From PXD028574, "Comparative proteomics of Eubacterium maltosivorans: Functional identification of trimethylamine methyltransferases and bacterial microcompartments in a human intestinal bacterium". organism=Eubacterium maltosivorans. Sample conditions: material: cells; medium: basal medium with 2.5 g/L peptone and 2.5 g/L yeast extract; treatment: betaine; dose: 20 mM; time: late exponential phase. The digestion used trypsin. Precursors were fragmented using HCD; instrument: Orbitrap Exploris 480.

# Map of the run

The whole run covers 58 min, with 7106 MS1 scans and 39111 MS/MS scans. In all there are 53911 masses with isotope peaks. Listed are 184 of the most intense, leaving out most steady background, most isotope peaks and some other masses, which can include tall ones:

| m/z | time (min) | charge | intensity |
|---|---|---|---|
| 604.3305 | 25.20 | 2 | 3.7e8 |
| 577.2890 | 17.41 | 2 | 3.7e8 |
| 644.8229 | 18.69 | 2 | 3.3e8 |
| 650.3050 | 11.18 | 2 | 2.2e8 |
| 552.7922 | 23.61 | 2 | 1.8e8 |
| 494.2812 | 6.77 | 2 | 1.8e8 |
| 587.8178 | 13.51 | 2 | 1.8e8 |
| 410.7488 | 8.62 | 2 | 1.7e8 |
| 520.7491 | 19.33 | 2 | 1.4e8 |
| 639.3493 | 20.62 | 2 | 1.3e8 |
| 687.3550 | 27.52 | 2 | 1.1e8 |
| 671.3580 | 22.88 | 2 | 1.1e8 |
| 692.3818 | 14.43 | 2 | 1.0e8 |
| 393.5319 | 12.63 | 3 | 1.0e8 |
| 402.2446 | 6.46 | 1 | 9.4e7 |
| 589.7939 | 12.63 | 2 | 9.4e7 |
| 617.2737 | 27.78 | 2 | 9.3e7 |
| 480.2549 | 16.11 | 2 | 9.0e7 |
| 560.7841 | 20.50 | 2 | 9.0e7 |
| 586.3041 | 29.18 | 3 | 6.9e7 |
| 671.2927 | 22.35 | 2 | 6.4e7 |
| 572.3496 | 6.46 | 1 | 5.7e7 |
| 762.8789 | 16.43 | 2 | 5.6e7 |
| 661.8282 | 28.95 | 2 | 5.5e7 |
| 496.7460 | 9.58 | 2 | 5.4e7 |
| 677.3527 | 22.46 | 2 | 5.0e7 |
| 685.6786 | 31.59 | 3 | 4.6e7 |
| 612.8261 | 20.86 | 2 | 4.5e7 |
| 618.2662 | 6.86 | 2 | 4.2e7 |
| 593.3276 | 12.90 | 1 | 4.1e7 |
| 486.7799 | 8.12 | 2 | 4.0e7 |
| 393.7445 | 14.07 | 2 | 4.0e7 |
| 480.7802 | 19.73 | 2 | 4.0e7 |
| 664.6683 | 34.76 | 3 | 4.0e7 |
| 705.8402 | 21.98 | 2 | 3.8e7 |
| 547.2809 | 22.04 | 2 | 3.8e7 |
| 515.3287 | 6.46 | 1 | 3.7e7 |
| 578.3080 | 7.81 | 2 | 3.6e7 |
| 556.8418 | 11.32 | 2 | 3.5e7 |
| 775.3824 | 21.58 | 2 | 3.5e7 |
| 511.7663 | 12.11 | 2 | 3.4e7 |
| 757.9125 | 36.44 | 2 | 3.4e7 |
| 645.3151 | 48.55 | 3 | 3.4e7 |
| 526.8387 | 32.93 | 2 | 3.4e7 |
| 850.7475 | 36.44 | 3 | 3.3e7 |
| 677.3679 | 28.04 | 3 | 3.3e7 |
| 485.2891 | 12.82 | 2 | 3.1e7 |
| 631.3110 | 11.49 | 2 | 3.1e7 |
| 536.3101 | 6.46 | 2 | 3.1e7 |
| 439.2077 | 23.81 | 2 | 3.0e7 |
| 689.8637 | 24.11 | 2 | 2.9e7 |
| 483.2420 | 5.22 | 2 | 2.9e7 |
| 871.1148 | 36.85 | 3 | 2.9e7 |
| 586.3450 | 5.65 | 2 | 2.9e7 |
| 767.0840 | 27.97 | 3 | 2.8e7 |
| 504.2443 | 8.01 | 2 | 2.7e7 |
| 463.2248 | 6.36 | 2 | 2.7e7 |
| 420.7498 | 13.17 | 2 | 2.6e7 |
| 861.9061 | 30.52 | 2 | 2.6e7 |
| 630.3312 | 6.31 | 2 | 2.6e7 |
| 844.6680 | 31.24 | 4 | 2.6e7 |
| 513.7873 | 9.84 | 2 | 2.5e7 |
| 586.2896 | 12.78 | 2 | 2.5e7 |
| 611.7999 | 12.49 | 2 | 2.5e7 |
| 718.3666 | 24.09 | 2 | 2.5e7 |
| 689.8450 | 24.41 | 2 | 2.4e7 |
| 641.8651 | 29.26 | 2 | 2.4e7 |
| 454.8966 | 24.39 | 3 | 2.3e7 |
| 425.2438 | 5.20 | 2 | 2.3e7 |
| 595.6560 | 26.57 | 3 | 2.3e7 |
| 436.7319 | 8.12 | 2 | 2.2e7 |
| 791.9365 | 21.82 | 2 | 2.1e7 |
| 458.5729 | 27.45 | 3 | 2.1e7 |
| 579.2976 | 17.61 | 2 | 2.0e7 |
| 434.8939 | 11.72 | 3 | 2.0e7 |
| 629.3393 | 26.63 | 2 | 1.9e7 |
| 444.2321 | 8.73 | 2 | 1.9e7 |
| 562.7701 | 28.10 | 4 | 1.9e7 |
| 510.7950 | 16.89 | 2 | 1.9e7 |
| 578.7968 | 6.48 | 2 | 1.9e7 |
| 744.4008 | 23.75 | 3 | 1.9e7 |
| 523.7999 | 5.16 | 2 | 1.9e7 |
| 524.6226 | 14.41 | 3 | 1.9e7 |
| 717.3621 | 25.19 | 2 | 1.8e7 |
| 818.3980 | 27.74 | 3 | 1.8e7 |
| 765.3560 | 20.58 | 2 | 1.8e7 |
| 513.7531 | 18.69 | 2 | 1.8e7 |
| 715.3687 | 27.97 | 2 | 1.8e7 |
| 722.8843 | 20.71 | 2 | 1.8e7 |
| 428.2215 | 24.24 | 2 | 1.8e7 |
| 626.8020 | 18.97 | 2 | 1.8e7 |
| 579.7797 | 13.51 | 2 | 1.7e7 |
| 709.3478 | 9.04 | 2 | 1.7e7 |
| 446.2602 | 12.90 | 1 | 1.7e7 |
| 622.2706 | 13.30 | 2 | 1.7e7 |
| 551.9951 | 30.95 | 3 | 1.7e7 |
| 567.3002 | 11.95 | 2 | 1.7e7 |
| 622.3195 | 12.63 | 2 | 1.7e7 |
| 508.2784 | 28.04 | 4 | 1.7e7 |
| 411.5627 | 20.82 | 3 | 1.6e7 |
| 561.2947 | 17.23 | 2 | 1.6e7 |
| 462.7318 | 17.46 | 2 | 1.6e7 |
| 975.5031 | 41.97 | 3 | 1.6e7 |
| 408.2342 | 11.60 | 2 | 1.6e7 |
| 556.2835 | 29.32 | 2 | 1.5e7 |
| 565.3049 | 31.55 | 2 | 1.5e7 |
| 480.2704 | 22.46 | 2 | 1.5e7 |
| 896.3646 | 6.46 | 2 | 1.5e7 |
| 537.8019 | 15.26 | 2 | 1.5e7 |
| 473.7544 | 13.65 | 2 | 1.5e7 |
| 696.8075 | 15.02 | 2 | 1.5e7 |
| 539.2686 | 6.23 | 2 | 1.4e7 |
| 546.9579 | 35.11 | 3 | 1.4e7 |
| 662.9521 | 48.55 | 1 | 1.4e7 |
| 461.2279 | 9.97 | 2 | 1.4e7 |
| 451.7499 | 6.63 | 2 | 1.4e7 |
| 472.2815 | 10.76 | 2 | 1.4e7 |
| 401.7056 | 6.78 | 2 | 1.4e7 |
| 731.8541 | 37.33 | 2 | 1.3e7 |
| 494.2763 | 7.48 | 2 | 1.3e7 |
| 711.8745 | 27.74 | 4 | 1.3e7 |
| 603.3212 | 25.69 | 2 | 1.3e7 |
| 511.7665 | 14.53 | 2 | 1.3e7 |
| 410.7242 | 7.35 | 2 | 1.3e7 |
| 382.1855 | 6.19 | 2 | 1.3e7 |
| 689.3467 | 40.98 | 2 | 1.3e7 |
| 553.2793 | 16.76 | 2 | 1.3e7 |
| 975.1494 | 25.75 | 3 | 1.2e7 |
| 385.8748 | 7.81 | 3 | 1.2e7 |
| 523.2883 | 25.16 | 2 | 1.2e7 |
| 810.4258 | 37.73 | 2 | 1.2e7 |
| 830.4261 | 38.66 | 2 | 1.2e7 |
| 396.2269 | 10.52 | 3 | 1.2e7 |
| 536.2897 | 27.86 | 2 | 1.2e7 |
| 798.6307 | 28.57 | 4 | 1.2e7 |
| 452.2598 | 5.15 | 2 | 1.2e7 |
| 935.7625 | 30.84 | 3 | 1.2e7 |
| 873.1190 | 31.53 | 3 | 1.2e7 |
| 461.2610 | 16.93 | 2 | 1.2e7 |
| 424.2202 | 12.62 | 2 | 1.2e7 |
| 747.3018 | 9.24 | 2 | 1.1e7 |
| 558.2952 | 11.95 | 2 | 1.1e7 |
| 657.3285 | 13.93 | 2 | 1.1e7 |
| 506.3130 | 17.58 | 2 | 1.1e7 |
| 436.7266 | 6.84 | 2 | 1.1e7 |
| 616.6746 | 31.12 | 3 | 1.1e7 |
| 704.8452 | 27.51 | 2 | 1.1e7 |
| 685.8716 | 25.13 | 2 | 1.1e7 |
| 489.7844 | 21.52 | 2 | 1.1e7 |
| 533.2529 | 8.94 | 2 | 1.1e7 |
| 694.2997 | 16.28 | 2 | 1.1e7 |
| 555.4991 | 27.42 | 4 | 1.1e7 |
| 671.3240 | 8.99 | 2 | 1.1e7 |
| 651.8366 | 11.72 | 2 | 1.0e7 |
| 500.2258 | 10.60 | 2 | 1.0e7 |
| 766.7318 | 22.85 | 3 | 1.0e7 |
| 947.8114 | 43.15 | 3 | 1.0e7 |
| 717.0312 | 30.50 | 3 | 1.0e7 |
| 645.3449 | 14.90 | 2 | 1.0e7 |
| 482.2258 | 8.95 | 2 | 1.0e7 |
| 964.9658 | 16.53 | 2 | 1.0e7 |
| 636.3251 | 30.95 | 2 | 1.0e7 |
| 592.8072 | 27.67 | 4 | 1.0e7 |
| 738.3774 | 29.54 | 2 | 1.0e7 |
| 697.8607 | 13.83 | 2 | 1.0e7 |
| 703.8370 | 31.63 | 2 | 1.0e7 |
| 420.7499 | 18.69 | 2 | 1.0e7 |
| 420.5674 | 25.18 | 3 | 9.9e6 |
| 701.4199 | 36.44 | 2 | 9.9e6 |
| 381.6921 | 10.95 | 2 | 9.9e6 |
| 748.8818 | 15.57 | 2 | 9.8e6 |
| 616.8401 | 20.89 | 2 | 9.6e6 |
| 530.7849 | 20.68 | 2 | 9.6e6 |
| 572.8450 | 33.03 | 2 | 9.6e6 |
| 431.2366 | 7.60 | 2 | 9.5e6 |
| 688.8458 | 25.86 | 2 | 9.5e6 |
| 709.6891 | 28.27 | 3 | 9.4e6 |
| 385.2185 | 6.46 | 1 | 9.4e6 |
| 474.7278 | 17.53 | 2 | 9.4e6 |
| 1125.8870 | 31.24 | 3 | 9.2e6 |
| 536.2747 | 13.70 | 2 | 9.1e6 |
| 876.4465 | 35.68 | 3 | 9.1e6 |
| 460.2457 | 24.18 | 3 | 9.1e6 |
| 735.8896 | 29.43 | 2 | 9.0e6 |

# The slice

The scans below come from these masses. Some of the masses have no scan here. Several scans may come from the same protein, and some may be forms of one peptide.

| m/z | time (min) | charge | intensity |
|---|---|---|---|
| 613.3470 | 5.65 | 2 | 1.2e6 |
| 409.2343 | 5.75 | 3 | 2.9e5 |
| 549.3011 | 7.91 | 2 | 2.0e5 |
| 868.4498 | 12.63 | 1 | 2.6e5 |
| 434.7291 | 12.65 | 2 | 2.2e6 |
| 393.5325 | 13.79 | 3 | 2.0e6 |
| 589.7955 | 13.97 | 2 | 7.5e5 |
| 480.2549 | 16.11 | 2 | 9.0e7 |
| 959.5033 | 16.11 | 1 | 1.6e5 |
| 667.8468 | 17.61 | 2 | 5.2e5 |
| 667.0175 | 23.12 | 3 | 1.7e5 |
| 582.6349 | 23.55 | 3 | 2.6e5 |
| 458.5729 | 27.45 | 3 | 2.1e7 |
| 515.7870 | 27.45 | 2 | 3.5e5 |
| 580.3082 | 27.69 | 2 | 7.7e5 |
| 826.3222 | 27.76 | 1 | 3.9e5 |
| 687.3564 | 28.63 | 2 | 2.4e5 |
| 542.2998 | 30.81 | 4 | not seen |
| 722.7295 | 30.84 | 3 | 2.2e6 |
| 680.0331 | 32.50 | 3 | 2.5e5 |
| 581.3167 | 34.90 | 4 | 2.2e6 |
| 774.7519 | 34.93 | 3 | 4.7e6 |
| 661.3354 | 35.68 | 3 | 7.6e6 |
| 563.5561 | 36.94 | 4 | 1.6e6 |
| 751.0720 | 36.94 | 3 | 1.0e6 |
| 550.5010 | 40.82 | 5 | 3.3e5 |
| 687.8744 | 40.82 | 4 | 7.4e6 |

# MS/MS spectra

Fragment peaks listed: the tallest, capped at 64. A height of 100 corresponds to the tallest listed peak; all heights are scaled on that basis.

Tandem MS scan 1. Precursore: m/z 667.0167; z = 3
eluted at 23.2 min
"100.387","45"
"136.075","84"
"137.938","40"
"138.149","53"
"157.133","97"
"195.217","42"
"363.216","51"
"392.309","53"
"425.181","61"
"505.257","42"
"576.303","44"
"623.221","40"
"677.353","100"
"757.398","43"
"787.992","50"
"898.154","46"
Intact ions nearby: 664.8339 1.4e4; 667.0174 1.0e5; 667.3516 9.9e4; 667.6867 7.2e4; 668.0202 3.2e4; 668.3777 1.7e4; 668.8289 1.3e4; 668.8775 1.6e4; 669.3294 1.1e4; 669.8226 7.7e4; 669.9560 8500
Annotation:
mz,ion
505.26,y5
576.30,y6
677.35,y7
757.40,y14++
157.13,a2
136.08,imm. Y
Candidates: {"ALETAPKTFTVYTAAGETK": "60%"}
From: Trimethylamine methyltransferase (CPZ25_013865, A0A4P9C9U6), if the peptide is right

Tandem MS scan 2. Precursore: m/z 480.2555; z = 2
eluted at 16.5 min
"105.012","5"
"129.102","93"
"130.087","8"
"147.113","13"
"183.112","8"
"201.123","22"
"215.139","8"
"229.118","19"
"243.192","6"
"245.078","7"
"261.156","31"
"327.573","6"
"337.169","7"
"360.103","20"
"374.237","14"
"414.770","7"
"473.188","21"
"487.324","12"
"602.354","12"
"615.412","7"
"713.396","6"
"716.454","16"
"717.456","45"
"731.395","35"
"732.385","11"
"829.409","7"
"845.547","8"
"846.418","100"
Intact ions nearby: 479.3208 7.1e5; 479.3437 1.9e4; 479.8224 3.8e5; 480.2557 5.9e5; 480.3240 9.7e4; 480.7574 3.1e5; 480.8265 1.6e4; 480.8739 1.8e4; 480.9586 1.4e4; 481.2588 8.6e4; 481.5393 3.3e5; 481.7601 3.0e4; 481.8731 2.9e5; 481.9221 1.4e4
Annotation:
mz,ion
147.11,y1
261.16,y2
374.24,y3
487.32,y4
602.35,y5
731.40,y6
846.42,y7
229.12,b2
473.19,b4
129.10,y1-H2O
130.09,y1-NH3
201.12,a2
245.08,int(DE)
360.10,int(DED)
Candidates: {"IDEDLLNK": "99%"}
From: Trimethylamine methyltransferase (CPZ25_013865, A0A4P9C9U6)

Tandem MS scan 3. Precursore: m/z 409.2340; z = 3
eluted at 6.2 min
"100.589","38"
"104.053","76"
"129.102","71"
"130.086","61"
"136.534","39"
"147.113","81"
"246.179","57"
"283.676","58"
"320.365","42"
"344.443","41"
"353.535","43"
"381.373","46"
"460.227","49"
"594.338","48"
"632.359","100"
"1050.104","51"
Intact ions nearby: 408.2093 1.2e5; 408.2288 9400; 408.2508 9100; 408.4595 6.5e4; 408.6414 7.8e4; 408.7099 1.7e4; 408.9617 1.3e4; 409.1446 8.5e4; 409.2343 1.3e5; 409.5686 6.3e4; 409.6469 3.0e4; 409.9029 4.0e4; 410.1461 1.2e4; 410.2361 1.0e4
Annotation:
mz,ion
147.11,y1
246.18,y2
632.36,y6
594.34,b6
129.10,y1-H2O
130.09,y1-NH3
Candidates: {"KHGATVEGSIVK": "90%"}
From: Trimethylamine methyltransferase (CPZ25_013865, A0A4P9C9U6)

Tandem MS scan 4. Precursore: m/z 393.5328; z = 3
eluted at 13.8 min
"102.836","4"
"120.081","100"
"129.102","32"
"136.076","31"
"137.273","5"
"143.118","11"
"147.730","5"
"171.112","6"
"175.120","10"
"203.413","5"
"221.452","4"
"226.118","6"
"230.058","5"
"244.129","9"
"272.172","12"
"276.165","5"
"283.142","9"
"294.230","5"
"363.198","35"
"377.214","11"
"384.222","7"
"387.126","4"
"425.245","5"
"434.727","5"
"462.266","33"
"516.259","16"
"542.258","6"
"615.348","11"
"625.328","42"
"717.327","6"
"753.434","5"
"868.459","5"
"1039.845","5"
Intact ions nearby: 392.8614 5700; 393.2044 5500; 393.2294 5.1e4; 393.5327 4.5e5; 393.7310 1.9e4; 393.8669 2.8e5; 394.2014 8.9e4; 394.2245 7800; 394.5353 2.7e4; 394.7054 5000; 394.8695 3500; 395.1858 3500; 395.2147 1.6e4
Annotation:
mz,ion
175.12,y1
276.17,y2
363.20,y3
462.27,y4
625.33,y5
753.43,y6
377.21,y6++
868.46,y7
434.73,y7++
516.26,y8++
717.33,b5
283.14,a2
244.13,int(DK)
120.08,imm. F
136.08,imm. Y
Candidates: {"FYDKYVSTR": "99%"}
From: Trimethylamine methyltransferase (CPZ25_013865, A0A4P9C9U6)

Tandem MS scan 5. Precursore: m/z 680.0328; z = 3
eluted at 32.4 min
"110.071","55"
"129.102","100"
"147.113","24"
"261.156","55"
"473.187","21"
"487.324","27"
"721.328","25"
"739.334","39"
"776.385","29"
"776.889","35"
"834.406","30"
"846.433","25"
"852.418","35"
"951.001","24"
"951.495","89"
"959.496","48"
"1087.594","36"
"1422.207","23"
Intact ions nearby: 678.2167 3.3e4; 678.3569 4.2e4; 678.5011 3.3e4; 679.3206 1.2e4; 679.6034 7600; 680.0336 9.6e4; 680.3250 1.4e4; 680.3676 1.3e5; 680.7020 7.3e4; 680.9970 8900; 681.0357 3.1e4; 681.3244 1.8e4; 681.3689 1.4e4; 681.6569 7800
Against scan 2, the neutral mass is about 1078.58 Da heavier. Shared peaks include scan 2's y1, y2, y4 and y7.
Annotation:
mz,ion
147.11,y1
261.16,y2
487.32,y4
846.43,y7
959.50,y8
1087.59,y9
951.00,y18++
739.33,b8
852.42,b9
951.50,b10
776.39,b15++
129.10,y1-H2O
721.33,b8-H2O
834.41,b9-H2O
473.19,int(IDED)
110.07,imm. H
776.89,b15++ isotope
Candidates: {"HGATVEGSIVKIDEDLLNK": "99%"}
From: Trimethylamine methyltransferase (CPZ25_013865, A0A4P9C9U6)

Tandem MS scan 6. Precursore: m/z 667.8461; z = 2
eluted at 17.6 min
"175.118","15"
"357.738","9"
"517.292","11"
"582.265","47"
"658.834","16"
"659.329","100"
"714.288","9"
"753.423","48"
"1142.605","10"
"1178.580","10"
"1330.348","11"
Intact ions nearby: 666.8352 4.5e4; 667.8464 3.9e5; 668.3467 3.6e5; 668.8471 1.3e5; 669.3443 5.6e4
Annotation:
mz,ion
175.12,y1
753.42,y6
1178.58,y9
582.27,b4
658.83,precursor-H2O++
659.33,precursor-NH3++
Candidates: {"RFYDKYVSTR": "90%"}
From: Trimethylamine methyltransferase (CPZ25_013865, A0A4P9C9U6)

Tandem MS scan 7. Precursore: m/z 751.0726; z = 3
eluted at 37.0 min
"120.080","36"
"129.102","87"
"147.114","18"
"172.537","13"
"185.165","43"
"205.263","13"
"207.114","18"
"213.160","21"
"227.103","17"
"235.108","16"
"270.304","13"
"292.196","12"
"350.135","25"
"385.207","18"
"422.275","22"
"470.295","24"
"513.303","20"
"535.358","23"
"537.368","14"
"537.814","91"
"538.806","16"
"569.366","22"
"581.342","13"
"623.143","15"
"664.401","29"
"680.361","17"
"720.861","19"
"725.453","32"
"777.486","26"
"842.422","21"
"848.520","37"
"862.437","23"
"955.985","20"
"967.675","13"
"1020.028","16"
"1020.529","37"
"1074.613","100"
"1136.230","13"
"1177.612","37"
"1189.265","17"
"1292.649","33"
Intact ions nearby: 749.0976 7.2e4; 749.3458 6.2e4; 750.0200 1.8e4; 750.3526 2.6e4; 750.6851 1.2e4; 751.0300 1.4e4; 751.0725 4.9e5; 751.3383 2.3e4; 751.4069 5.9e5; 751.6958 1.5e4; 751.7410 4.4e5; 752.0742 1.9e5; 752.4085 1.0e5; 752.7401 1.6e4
Annotation:
mz,ion
147.11,y1
422.28,y3
535.36,y4
664.40,y5
777.49,y6
848.52,y7
1074.61,y9
537.81,y9++
1292.65,y11
955.99,y17++
1020.03,y18++
213.16,b2
470.30,b4
569.37,b5
725.45,b7
129.10,y1-H2O
185.17,a2
207.11,int(SF-CO)
227.10,int(PE)
235.11,int(SF)
350.14,int(SFD)
385.21,int(EVGV)
120.08,imm. F
1020.53,y18++ isotope
Candidates: {"VLKEVGVSFDCPEALEIFKK": "99%"}
From: Trimethylamine methyltransferase (CPZ25_013865, A0A4P9C9U6)

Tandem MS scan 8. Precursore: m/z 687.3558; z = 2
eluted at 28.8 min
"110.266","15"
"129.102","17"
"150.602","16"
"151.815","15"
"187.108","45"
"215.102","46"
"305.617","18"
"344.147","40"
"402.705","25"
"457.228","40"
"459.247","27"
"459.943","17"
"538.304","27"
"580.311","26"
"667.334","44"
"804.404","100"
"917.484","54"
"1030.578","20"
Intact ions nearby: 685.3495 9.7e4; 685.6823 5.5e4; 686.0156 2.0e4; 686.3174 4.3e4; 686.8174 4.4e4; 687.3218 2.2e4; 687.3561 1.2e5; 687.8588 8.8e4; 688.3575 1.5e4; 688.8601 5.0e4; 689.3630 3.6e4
Annotation:
mz,ion
538.30,y4
667.33,y5
804.40,y6
402.71,y6++
917.48,y7
459.25,y7++
1030.58,y8
580.31,y9++
215.10,b2
344.15,b3
457.23,b4
187.11,a2
Candidates: {"DVELLHEYSLR": "99%"}
From: Trimethylamine methyltransferase (CPZ25_013865, A0A4P9C9U6)

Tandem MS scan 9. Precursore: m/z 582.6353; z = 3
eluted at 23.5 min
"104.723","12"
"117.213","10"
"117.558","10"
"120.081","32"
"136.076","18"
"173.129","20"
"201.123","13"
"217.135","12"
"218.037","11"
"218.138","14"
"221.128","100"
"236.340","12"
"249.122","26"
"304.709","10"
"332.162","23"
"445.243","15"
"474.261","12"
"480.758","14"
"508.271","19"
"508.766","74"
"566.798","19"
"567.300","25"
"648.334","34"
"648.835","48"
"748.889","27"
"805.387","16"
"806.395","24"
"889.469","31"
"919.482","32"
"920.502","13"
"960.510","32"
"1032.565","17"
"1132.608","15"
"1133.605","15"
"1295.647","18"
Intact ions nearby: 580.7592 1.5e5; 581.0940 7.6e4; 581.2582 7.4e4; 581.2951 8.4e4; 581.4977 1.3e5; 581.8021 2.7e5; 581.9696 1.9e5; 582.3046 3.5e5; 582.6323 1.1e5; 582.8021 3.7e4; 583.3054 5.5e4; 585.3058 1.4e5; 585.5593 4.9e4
Annotation:
mz,ion
474.26,y4
889.47,y8
445.24,y8++
960.51,y9
480.76,y9++
1132.61,y11
566.80,y11++
1295.65,y12
648.33,y12++
249.12,b2
332.16,b3-H2O
221.13,a2
173.13,int(TV-CO)
201.12,int(TV)
120.08,imm. F
136.08,imm. Y
567.30,y11++ isotope
648.84,y12++ isotope
1133.61,y11 isotope
Candidates: {"TFTVYTAAGETKIGER with an M+2 precursor": "85%"}
From: Trimethylamine methyltransferase (CPZ25_013865, A0A4P9C9U6)

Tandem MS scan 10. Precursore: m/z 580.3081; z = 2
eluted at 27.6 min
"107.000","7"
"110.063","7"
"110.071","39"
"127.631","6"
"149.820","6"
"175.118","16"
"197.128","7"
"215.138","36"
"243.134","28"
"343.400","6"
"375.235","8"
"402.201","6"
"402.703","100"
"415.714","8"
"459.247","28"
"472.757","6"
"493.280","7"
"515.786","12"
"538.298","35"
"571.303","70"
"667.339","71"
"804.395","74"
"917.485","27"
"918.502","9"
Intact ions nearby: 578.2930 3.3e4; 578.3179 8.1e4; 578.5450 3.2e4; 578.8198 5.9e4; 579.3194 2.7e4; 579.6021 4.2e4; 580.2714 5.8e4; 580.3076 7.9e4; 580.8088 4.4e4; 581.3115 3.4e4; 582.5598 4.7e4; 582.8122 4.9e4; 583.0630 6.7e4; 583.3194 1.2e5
Compared with scan 8, the neutral mass is about 214.10 Da lighter. The peaks in common include that scan's y4, y5, y6, y6++, y7 and y7++. Shifted by that mass: that scan's b4 to 243.13 (b2 here).
Annotation:
mz,ion
175.12,y1
375.24,y3
538.30,y4
667.34,y5
804.40,y6
402.70,y6++
917.49,y7
459.25,y7++
515.79,y8++
243.13,b2
493.28,b4
215.14,a2
571.30,precursor-H2O++
110.07,imm. H
Candidates: {"ELLHEYSLR": "99%"}
From: Trimethylamine methyltransferase (CPZ25_013865, A0A4P9C9U6)

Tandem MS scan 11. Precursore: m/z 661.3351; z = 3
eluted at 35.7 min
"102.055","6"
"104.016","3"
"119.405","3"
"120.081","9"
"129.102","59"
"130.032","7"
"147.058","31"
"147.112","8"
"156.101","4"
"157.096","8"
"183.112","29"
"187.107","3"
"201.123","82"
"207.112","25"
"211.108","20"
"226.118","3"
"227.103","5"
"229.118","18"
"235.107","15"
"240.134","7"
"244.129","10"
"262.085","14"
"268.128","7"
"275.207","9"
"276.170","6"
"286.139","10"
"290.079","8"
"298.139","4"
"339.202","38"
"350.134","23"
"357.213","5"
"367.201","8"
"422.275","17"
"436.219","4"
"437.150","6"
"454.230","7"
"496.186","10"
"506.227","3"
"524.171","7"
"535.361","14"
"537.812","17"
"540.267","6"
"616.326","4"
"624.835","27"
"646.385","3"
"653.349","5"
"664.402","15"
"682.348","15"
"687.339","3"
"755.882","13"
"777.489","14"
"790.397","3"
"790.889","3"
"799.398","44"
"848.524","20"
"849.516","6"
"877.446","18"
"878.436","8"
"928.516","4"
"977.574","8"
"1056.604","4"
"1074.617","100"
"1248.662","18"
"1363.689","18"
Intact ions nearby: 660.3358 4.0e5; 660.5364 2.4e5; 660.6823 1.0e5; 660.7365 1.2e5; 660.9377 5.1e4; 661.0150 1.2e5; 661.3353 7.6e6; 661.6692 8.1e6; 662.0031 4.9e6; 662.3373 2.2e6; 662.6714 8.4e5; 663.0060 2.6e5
Against scan 7, this peptide measures about 269.21 Da lighter. Recurring here: that scan's y1, y3, y4, y5, y6, y7, y9 and y9++.
Annotation:
mz,ion
147.11,y1
275.21,y2
422.28,y3
535.36,y4
664.40,y5
777.49,y6
848.52,y7
1074.62,y9
537.81,y9++
1248.66,y10
624.84,y10++
1363.69,y11
682.35,y11++
755.88,y12++
799.40,y13++
877.45,y15++
229.12,b2
286.14,b3
129.10,y1-H2O
646.39,y5-H2O
1056.60,y9-H2O
616.33,y10-NH3++
790.40,y13-H2O++
790.89,y13-NH3++
211.11,b2-H2O
268.13,b3-H2O
367.20,b4-H2O
454.23,b5-H2O
102.06,a1
201.12,a2
157.10,int(VG)
187.11,int(VS)
207.11,int(SF-CO)
226.12,int(GVS-H2O)
227.10,int(PE)
235.11,int(SF)
244.13,int(GVS)
262.09,int(DC[+71.0371]-CO)
276.17,int(FK)
290.08,int(DC[+71.0371])
298.14,int(PEA)
350.13,int(SFD)
437.15,int(FDC[+71.0371])
540.27,int(PEALE)
653.35,int(PEALEI)
120.08,imm. F
Candidates: {"EVGVSFDC[+71.0371]PEALEIFKK": "90%"}
From: Trimethylamine methyltransferase (CPZ25_013865, A0A4P9C9U6)

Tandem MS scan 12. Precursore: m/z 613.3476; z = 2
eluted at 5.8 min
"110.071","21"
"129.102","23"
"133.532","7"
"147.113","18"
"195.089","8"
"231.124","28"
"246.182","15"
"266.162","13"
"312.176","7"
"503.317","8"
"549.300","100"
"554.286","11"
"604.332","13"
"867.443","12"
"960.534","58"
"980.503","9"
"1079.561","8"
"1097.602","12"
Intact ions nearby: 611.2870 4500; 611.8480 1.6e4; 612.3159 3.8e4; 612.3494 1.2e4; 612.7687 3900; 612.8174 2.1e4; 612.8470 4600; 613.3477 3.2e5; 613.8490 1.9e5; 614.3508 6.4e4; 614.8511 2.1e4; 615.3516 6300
Annotation:
mz,ion
147.11,y1
246.18,y2
503.32,y5
960.53,y10
1097.60,y11
549.30,y11++
266.16,b2
867.44,b9
980.50,b10
129.10,y1-H2O
604.33,precursor-H2O++
195.09,int(HG)
110.07,imm. H
Candidates: {"KHGATVEGSIVK": "99%"}
From: Trimethylamine methyltransferase (CPZ25_013865, A0A4P9C9U6)

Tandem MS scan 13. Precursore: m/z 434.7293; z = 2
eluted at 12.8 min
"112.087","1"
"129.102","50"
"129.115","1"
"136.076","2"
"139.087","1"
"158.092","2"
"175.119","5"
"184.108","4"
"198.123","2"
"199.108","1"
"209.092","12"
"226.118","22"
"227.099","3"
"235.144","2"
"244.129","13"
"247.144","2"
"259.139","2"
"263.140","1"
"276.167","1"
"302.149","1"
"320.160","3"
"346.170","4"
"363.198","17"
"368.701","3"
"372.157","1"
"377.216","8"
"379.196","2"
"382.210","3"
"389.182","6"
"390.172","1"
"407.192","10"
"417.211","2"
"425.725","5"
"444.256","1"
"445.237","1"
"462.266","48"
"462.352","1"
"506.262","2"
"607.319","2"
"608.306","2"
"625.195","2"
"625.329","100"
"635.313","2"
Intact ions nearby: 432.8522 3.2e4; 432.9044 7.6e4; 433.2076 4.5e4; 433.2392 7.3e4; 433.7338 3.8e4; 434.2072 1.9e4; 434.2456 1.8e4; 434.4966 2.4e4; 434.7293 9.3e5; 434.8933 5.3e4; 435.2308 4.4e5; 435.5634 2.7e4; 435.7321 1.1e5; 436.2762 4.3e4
Against scan 4, this peptide measures about 310.13 Da lighter. Recurring here: that scan's y1, y2, y3, y4, y5 and y6++. Moved by the same mass: scan 4's b5 to 407.19 (b3 here).
Annotation:
mz,ion
175.12,y1
276.17,y2
363.20,y3
462.27,y4
625.33,y5
377.22,y6++
244.13,b2
407.19,b3
506.26,b4
158.09,y1-NH3
259.14,y2-NH3
346.17,y3-NH3
444.26,y4-H2O
445.24,y4-NH3
607.32,y5-H2O
608.31,y5-NH3
368.70,y6-NH3++
226.12,b2-H2O
389.18,b3-H2O
379.20,a3
425.73,precursor-H2O++
235.14,int(YV-CO)
263.14,int(YV)
112.09,imm. R-NH3
129.12,imm. R
136.08,imm. Y
Candidates: {"DKYVSTR": "99%"}
From: Trimethylamine methyltransferase (CPZ25_013865, A0A4P9C9U6)

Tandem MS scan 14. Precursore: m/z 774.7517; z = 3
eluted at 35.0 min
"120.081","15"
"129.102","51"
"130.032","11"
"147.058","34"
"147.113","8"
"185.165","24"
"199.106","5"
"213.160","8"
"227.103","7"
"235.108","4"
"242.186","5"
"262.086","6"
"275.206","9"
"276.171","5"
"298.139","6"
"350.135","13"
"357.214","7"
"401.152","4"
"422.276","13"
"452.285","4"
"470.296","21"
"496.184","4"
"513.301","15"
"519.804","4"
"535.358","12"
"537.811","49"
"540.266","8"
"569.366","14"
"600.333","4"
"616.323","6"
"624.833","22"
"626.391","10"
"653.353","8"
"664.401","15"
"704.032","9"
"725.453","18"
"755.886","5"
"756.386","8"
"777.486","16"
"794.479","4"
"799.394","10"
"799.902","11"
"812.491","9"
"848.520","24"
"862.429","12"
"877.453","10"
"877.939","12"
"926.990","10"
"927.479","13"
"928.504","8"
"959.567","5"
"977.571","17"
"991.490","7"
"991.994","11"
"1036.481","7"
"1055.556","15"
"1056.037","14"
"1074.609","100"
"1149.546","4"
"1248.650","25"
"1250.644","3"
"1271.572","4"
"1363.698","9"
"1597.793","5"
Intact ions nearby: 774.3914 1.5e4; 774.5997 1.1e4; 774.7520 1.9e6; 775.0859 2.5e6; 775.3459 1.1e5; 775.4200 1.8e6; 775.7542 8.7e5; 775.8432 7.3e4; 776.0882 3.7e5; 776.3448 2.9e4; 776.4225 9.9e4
Against scan 7, the neutral mass is about 71.04 Da heavier. The peaks in common include scan 7's y1, y3, y4, y5, y6, y7, y9 and y9++. Moved by the same mass, divided by the ion's charge: scan 7's y11 to 1363.70, y17++ to 991.49, y18++ to 1055.56.
Annotation:
mz,ion
147.11,y1
275.21,y2
422.28,y3
535.36,y4
664.40,y5
777.49,y6
848.52,y7
977.57,y8
1074.61,y9
537.81,y9++
624.83,y10++
1363.70,y11
755.89,y12++
1597.79,y13
799.39,y13++
877.45,y15++
926.99,y16++
991.49,y17++
1055.56,y18++
704.03,y18+++
213.16,b2
470.30,b4
569.37,b5
626.39,b6
725.45,b7
812.49,b8
959.57,b9
1248.65,b11
129.10,y1-H2O
616.32,y10-NH3++
452.29,b4-H2O
794.48,b8-H2O
185.17,a2
199.11,int(PE-CO)
227.10,int(PE)
235.11,int(SF)
242.19,int(LK)
276.17,int(FK)
298.14,int(PEA)
350.14,int(SFD)
357.21,int(KEV)
401.15,int(C[+71.0371]PE)
540.27,int(PEALE)
653.35,int(PEALEI)
120.08,imm. F
756.39,y12++ isotope
799.90,y13++ isotope
991.99,y17++ isotope
Candidates: {"VLKEVGVSFDC[+71.0371]PEALEIFKK": "90%"}
From: Trimethylamine methyltransferase (CPZ25_013865, A0A4P9C9U6)

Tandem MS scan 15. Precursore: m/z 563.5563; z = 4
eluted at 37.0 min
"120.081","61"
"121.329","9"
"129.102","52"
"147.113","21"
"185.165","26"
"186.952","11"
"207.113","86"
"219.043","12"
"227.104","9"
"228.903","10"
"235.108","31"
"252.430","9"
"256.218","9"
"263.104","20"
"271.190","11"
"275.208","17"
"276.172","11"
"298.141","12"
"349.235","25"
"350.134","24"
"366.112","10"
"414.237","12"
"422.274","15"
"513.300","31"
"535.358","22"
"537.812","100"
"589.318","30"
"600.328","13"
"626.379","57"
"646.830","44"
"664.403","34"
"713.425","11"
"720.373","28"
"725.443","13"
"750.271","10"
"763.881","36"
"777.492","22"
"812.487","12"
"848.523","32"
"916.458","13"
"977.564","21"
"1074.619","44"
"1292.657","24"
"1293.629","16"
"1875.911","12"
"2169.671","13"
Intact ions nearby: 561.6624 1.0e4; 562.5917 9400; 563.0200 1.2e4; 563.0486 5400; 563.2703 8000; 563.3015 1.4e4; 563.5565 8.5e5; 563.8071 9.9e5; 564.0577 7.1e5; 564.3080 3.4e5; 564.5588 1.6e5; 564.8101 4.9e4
The same neutral mass as scan 7, in a different charge state and at about the same time. The peaks in common include that scan's y3, y4, y5, y6, y7, y9, y9++ and y11.
Annotation:
mz,ion
147.11,y1
275.21,y2
422.27,y3
535.36,y4
664.40,y5
777.49,y6
848.52,y7
977.56,y8
1074.62,y9
537.81,y9++
589.32,y10++
1292.66,y11
646.83,y11++
720.37,y12++
763.88,y13++
626.38,b6
812.49,b8
129.10,y1-H2O
185.17,a2
207.11,int(SF-CO)
219.04,int(DC)
227.10,int(PE)
235.11,int(SF)
263.10,int(FD)
276.17,int(FK)
298.14,int(PEA)
350.13,int(SFD)
366.11,int(FDC)
414.24,int(KEVG)
120.08,imm. F
Candidates: {"VLKEVGVSFDCPEALEIFKK": "99%"}
From: Trimethylamine methyltransferase (CPZ25_013865, A0A4P9C9U6)

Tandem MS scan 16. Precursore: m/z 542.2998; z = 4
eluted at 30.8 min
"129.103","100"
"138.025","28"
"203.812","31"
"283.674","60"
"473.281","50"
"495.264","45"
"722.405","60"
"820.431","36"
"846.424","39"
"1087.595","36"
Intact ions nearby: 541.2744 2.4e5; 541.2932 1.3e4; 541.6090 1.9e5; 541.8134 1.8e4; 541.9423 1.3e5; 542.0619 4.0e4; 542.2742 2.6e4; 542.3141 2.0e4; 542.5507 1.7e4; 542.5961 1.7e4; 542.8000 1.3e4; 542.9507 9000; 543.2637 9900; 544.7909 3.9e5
Annotation:
mz,ion
846.42,y7
1087.60,y9
722.41,y13++
495.26,b5
129.10,y1-H2O
Candidates: {"KHGATVEGSIVKIDEDLLNK": "60%"}
From: Trimethylamine methyltransferase (CPZ25_013865, A0A4P9C9U6), if the peptide is right

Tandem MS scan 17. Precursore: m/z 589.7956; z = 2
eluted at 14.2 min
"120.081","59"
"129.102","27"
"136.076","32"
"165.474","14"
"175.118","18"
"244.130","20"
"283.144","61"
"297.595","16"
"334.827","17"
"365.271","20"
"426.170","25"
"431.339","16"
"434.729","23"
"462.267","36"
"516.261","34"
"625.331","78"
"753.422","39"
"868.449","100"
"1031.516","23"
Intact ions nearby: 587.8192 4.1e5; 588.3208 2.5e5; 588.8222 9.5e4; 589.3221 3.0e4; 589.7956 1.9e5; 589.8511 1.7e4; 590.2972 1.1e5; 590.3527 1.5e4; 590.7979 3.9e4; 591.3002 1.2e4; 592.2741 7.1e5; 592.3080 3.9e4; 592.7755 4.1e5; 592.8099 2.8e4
The same neutral mass as scan 4, at another charge and at about the same time. Recurring here: that scan's y1, y4, y5, y6, y7, y7++ and y8++.
Annotation:
mz,ion
175.12,y1
462.27,y4
625.33,y5
753.42,y6
868.45,y7
434.73,y7++
1031.52,y8
516.26,y8++
426.17,b3
283.14,a2
244.13,int(DK)
120.08,imm. F
136.08,imm. Y
Candidates: {"FYDKYVSTR": "99%"}
From: Trimethylamine methyltransferase (CPZ25_013865, A0A4P9C9U6)

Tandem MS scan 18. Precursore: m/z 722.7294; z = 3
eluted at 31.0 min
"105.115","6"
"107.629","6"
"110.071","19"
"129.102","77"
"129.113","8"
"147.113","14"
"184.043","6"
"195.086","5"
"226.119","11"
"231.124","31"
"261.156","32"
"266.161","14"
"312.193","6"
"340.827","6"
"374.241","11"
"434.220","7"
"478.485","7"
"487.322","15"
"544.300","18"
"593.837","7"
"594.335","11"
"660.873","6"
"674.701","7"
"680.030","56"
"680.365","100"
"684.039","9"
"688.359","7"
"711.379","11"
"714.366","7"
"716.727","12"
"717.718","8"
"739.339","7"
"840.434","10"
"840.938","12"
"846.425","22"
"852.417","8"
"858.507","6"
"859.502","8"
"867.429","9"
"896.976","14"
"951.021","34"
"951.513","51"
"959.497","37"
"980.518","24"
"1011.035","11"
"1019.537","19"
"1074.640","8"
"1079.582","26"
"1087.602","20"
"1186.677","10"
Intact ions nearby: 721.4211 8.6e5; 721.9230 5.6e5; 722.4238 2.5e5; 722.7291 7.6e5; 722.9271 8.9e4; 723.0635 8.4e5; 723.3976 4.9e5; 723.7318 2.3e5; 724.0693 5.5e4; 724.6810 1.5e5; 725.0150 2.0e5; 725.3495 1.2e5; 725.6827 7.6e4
Against scan 5, this peptide measures about 128.09 Da heavier. Recurring here: that scan's y1, y2, y4, y7, y8, y9 and y18++. Moved by the same mass, divided by the ion's charge: that scan's b8 to 867.43 (b9 here), b9 to 980.52 (b10 here), b10 to 1079.58 (b11 here), b15++ to 840.43 (b16++ here).
Annotation:
mz,ion
147.11,y1
261.16,y2
374.24,y3
487.32,y4
846.43,y7
959.50,y8
1087.60,y9
544.30,y9++
1186.68,y10
593.84,y10++
951.02,y18++
1019.54,y19++
680.03,y19+++
266.16,b2
594.34,b6
867.43,b9
434.22,b9++
980.52,b10
1079.58,b11
840.43,b16++
896.98,b17++
129.10,y1-H2O
714.37,y6-NH3
1011.04,y19-NH3++
716.73,precursor-H2O+++
195.09,int(HG)
110.07,imm. H
680.37,y19+++ isotope
840.94,b16++ isotope
Candidates: {"KHGATVEGSIVKIDEDLLNK": "99%"}
From: Trimethylamine methyltransferase (CPZ25_013865, A0A4P9C9U6)

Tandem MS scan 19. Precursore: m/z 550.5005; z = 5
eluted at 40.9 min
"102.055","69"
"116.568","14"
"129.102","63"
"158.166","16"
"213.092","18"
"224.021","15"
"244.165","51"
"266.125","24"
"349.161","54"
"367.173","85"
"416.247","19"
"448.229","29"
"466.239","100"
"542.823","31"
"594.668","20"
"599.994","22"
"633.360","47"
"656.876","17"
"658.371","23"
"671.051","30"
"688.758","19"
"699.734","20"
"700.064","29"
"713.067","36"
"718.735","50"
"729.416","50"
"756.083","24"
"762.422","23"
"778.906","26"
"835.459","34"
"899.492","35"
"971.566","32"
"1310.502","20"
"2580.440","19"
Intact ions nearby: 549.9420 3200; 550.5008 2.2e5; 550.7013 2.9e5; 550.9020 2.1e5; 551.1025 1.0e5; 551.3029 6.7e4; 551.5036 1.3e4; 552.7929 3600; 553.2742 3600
Annotation:
mz,ion
244.17,y2
416.25,y4
658.37,y6
729.42,y7
971.57,y9
542.82,y10++
656.88,y12++
778.91,y14++
835.46,y15++
899.49,y16++
599.99,y16+++
699.73,y19+++
718.74,y20+++
266.13,b3
367.17,b4
466.24,b5
129.10,y1-H2O
349.16,b4-H2O
448.23,b5-H2O
102.06,imm. E
700.06,y19+++ isotope
Candidates: {"HGATVEGSIVKIDEDLLNKALETAPK": "99%"}
From: Trimethylamine methyltransferase (CPZ25_013865, A0A4P9C9U6)

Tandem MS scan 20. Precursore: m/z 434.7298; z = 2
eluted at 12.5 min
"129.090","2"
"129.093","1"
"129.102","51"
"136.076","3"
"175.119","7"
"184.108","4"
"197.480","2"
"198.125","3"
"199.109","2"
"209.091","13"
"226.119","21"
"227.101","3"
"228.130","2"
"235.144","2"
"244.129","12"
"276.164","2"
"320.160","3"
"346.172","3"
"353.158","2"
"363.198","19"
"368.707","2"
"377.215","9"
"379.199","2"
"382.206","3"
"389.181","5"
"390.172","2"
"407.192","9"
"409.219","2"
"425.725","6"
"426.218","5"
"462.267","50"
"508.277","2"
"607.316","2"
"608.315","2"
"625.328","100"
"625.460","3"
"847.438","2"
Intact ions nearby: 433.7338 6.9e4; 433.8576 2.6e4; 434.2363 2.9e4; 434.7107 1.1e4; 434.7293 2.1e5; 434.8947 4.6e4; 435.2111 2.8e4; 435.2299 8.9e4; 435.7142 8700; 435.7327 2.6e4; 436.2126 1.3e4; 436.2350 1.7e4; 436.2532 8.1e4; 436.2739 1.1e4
The same precursor as scan 13 and at about the same time. Shared peaks include scan 13's b2, b3, y1, y2, y3, y4, y5 and y6++.
Annotation:
mz,ion
175.12,y1
276.16,y2
363.20,y3
462.27,y4
625.33,y5
377.22,y6++
244.13,b2
407.19,b3
346.17,y3-NH3
607.32,y5-H2O
368.71,y6-NH3++
226.12,b2-H2O
227.10,b2-NH3
389.18,b3-H2O
379.20,a3
425.73,precursor-H2O++
426.22,precursor-NH3++
136.08,imm. Y
Candidates: {"DKYVSTR": "99%"}
From: Trimethylamine methyltransferase (CPZ25_013865, A0A4P9C9U6)

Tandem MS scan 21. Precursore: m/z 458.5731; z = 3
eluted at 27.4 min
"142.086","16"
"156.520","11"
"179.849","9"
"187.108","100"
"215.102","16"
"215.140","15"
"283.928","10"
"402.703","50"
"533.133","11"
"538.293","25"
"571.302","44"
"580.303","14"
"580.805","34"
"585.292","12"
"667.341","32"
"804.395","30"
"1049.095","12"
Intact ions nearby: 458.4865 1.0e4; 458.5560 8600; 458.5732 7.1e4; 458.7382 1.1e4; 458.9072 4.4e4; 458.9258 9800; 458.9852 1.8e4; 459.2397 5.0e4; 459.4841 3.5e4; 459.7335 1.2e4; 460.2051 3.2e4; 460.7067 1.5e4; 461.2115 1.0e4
The same neutral mass as scan 8, in a different charge state. Shared peaks include that scan's b2, y4, y5, y6, y6++ and y9++.
Annotation:
mz,ion
538.29,y4
667.34,y5
804.40,y6
402.70,y6++
580.30,y9++
215.10,b2
571.30,y9-H2O++
187.11,a2
Candidates: {"DVELLHEYSLR": "90%"}
From: Trimethylamine methyltransferase (CPZ25_013865, A0A4P9C9U6)

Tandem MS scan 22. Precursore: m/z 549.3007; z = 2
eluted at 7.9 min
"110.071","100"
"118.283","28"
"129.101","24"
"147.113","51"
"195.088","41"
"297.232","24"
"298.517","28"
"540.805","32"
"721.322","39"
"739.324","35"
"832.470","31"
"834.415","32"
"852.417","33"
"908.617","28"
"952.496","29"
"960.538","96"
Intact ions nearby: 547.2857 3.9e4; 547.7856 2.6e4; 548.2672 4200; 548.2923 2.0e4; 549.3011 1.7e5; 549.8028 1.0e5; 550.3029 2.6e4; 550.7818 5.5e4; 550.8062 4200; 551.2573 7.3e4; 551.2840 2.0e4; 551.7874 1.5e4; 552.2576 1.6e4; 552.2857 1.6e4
Relative to scan 12, this peptide measures about 128.09 Da lighter. Recurring here: scan 12's y1 and y10. Shifted by that mass: that scan's b10 to 852.42 (b9 here).
Annotation:
mz,ion
147.11,y1
832.47,y8
960.54,y10
195.09,b2
739.32,b8
852.42,b9
129.10,y1-H2O
721.32,b8-H2O
834.42,b9-H2O
110.07,imm. H
Candidates: {"HGATVEGSIVK": "99%"}
From: Trimethylamine methyltransferase (CPZ25_013865, A0A4P9C9U6)

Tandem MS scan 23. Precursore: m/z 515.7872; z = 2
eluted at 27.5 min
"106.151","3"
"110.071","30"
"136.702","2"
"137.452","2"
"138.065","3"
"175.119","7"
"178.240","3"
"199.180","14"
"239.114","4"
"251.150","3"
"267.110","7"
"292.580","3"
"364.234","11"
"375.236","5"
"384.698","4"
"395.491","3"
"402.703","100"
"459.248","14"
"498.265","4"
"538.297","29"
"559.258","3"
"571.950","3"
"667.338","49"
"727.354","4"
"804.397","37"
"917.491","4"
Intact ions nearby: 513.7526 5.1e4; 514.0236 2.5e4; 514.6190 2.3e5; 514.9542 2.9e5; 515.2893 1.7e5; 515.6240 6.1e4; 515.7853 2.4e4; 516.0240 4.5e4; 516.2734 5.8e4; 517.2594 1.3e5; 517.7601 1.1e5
Against scan 10, the neutral mass is about 129.04 Da lighter. Recurring here: scan 10's y1, y3, y4, y5, y6, y6++, y7 and y7++. Moved by the same mass: scan 10's b4 to 364.23 (b3 here).
Annotation:
mz,ion
175.12,y1
375.24,y3
538.30,y4
667.34,y5
804.40,y6
402.70,y6++
917.49,y7
459.25,y7++
364.23,b3
199.18,a2
239.11,int(HE-CO)
251.15,int(LH)
267.11,int(HE)
110.07,imm. H
Candidates: {"LLHEYSLR": "99%"}
From: Trimethylamine methyltransferase (CPZ25_013865, A0A4P9C9U6)

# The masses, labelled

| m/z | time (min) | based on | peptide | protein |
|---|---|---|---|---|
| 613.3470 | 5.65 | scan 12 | KHGATVEGSIVK | Trimethylamine methyltransferase (A0A4P9C9U6) |
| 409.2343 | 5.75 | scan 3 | KHGATVEGSIVK | Trimethylamine methyltransferase (A0A4P9C9U6) |
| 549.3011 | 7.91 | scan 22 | HGATVEGSIVK | Trimethylamine methyltransferase (A0A4P9C9U6) |
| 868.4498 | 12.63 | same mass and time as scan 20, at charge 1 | DKYVSTR | Trimethylamine methyltransferase (A0A4P9C9U6) |
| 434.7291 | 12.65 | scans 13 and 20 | DKYVSTR | Trimethylamine methyltransferase (A0A4P9C9U6) |
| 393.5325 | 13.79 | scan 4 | FYDKYVSTR | Trimethylamine methyltransferase (A0A4P9C9U6) |
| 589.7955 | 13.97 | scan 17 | FYDKYVSTR | Trimethylamine methyltransferase (A0A4P9C9U6) |
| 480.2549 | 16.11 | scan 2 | IDEDLLNK | Trimethylamine methyltransferase (A0A4P9C9U6) |
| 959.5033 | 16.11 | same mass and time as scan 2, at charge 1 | IDEDLLNK | Trimethylamine methyltransferase (A0A4P9C9U6) |
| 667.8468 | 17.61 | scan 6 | RFYDKYVSTR | Trimethylamine methyltransferase (A0A4P9C9U6) |
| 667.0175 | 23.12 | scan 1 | ALETAPKTFTVYTAAGETK (uncertain) | Trimethylamine methyltransferase (A0A4P9C9U6), if the peptide is right |
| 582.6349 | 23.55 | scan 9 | TFTVYTAAGETKIGER with an M+2 precursor | Trimethylamine methyltransferase (A0A4P9C9U6) |
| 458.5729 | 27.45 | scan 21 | DVELLHEYSLR | Trimethylamine methyltransferase (A0A4P9C9U6) |
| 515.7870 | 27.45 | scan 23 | LLHEYSLR | Trimethylamine methyltransferase (A0A4P9C9U6) |
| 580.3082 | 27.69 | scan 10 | ELLHEYSLR | Trimethylamine methyltransferase (A0A4P9C9U6) |
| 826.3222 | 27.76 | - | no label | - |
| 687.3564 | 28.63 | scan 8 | DVELLHEYSLR | Trimethylamine methyltransferase (A0A4P9C9U6) |
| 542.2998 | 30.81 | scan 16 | KHGATVEGSIVKIDEDLLNK (uncertain) | Trimethylamine methyltransferase (A0A4P9C9U6), if the peptide is right |
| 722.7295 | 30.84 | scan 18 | KHGATVEGSIVKIDEDLLNK | Trimethylamine methyltransferase (A0A4P9C9U6) |
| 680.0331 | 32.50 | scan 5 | HGATVEGSIVKIDEDLLNK | Trimethylamine methyltransferase (A0A4P9C9U6) |
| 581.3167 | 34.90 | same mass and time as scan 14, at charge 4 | VLKEVGVSFDC[+71.0371]PEALEIFKK | Trimethylamine methyltransferase (A0A4P9C9U6) |
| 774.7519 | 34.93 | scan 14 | VLKEVGVSFDC[+71.0371]PEALEIFKK | Trimethylamine methyltransferase (A0A4P9C9U6) |
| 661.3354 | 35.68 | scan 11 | EVGVSFDC[+71.0371]PEALEIFKK | Trimethylamine methyltransferase (A0A4P9C9U6) |
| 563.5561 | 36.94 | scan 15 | VLKEVGVSFDCPEALEIFKK | Trimethylamine methyltransferase (A0A4P9C9U6) |
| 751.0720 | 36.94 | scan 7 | VLKEVGVSFDCPEALEIFKK | Trimethylamine methyltransferase (A0A4P9C9U6) |
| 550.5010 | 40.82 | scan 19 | HGATVEGSIVKIDEDLLNKALETAPK | Trimethylamine methyltransferase (A0A4P9C9U6) |
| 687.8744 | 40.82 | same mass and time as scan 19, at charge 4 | HGATVEGSIVKIDEDLLNKALETAPK | Trimethylamine methyltransferase (A0A4P9C9U6) |

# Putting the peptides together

- Scans 2, 3, 4, 5, 6, 7, 8, 9, 10, 11, 12, 13, 14, 15, 17, 18, 19, 20, 21, 22 and 23: 15 peptides of Trimethylamine methyltransferase (CPZ25_013865, A0A4P9C9U6). These scans cover residues 6-88 of its 485 residues. Scans 1 and 16 may belong here too.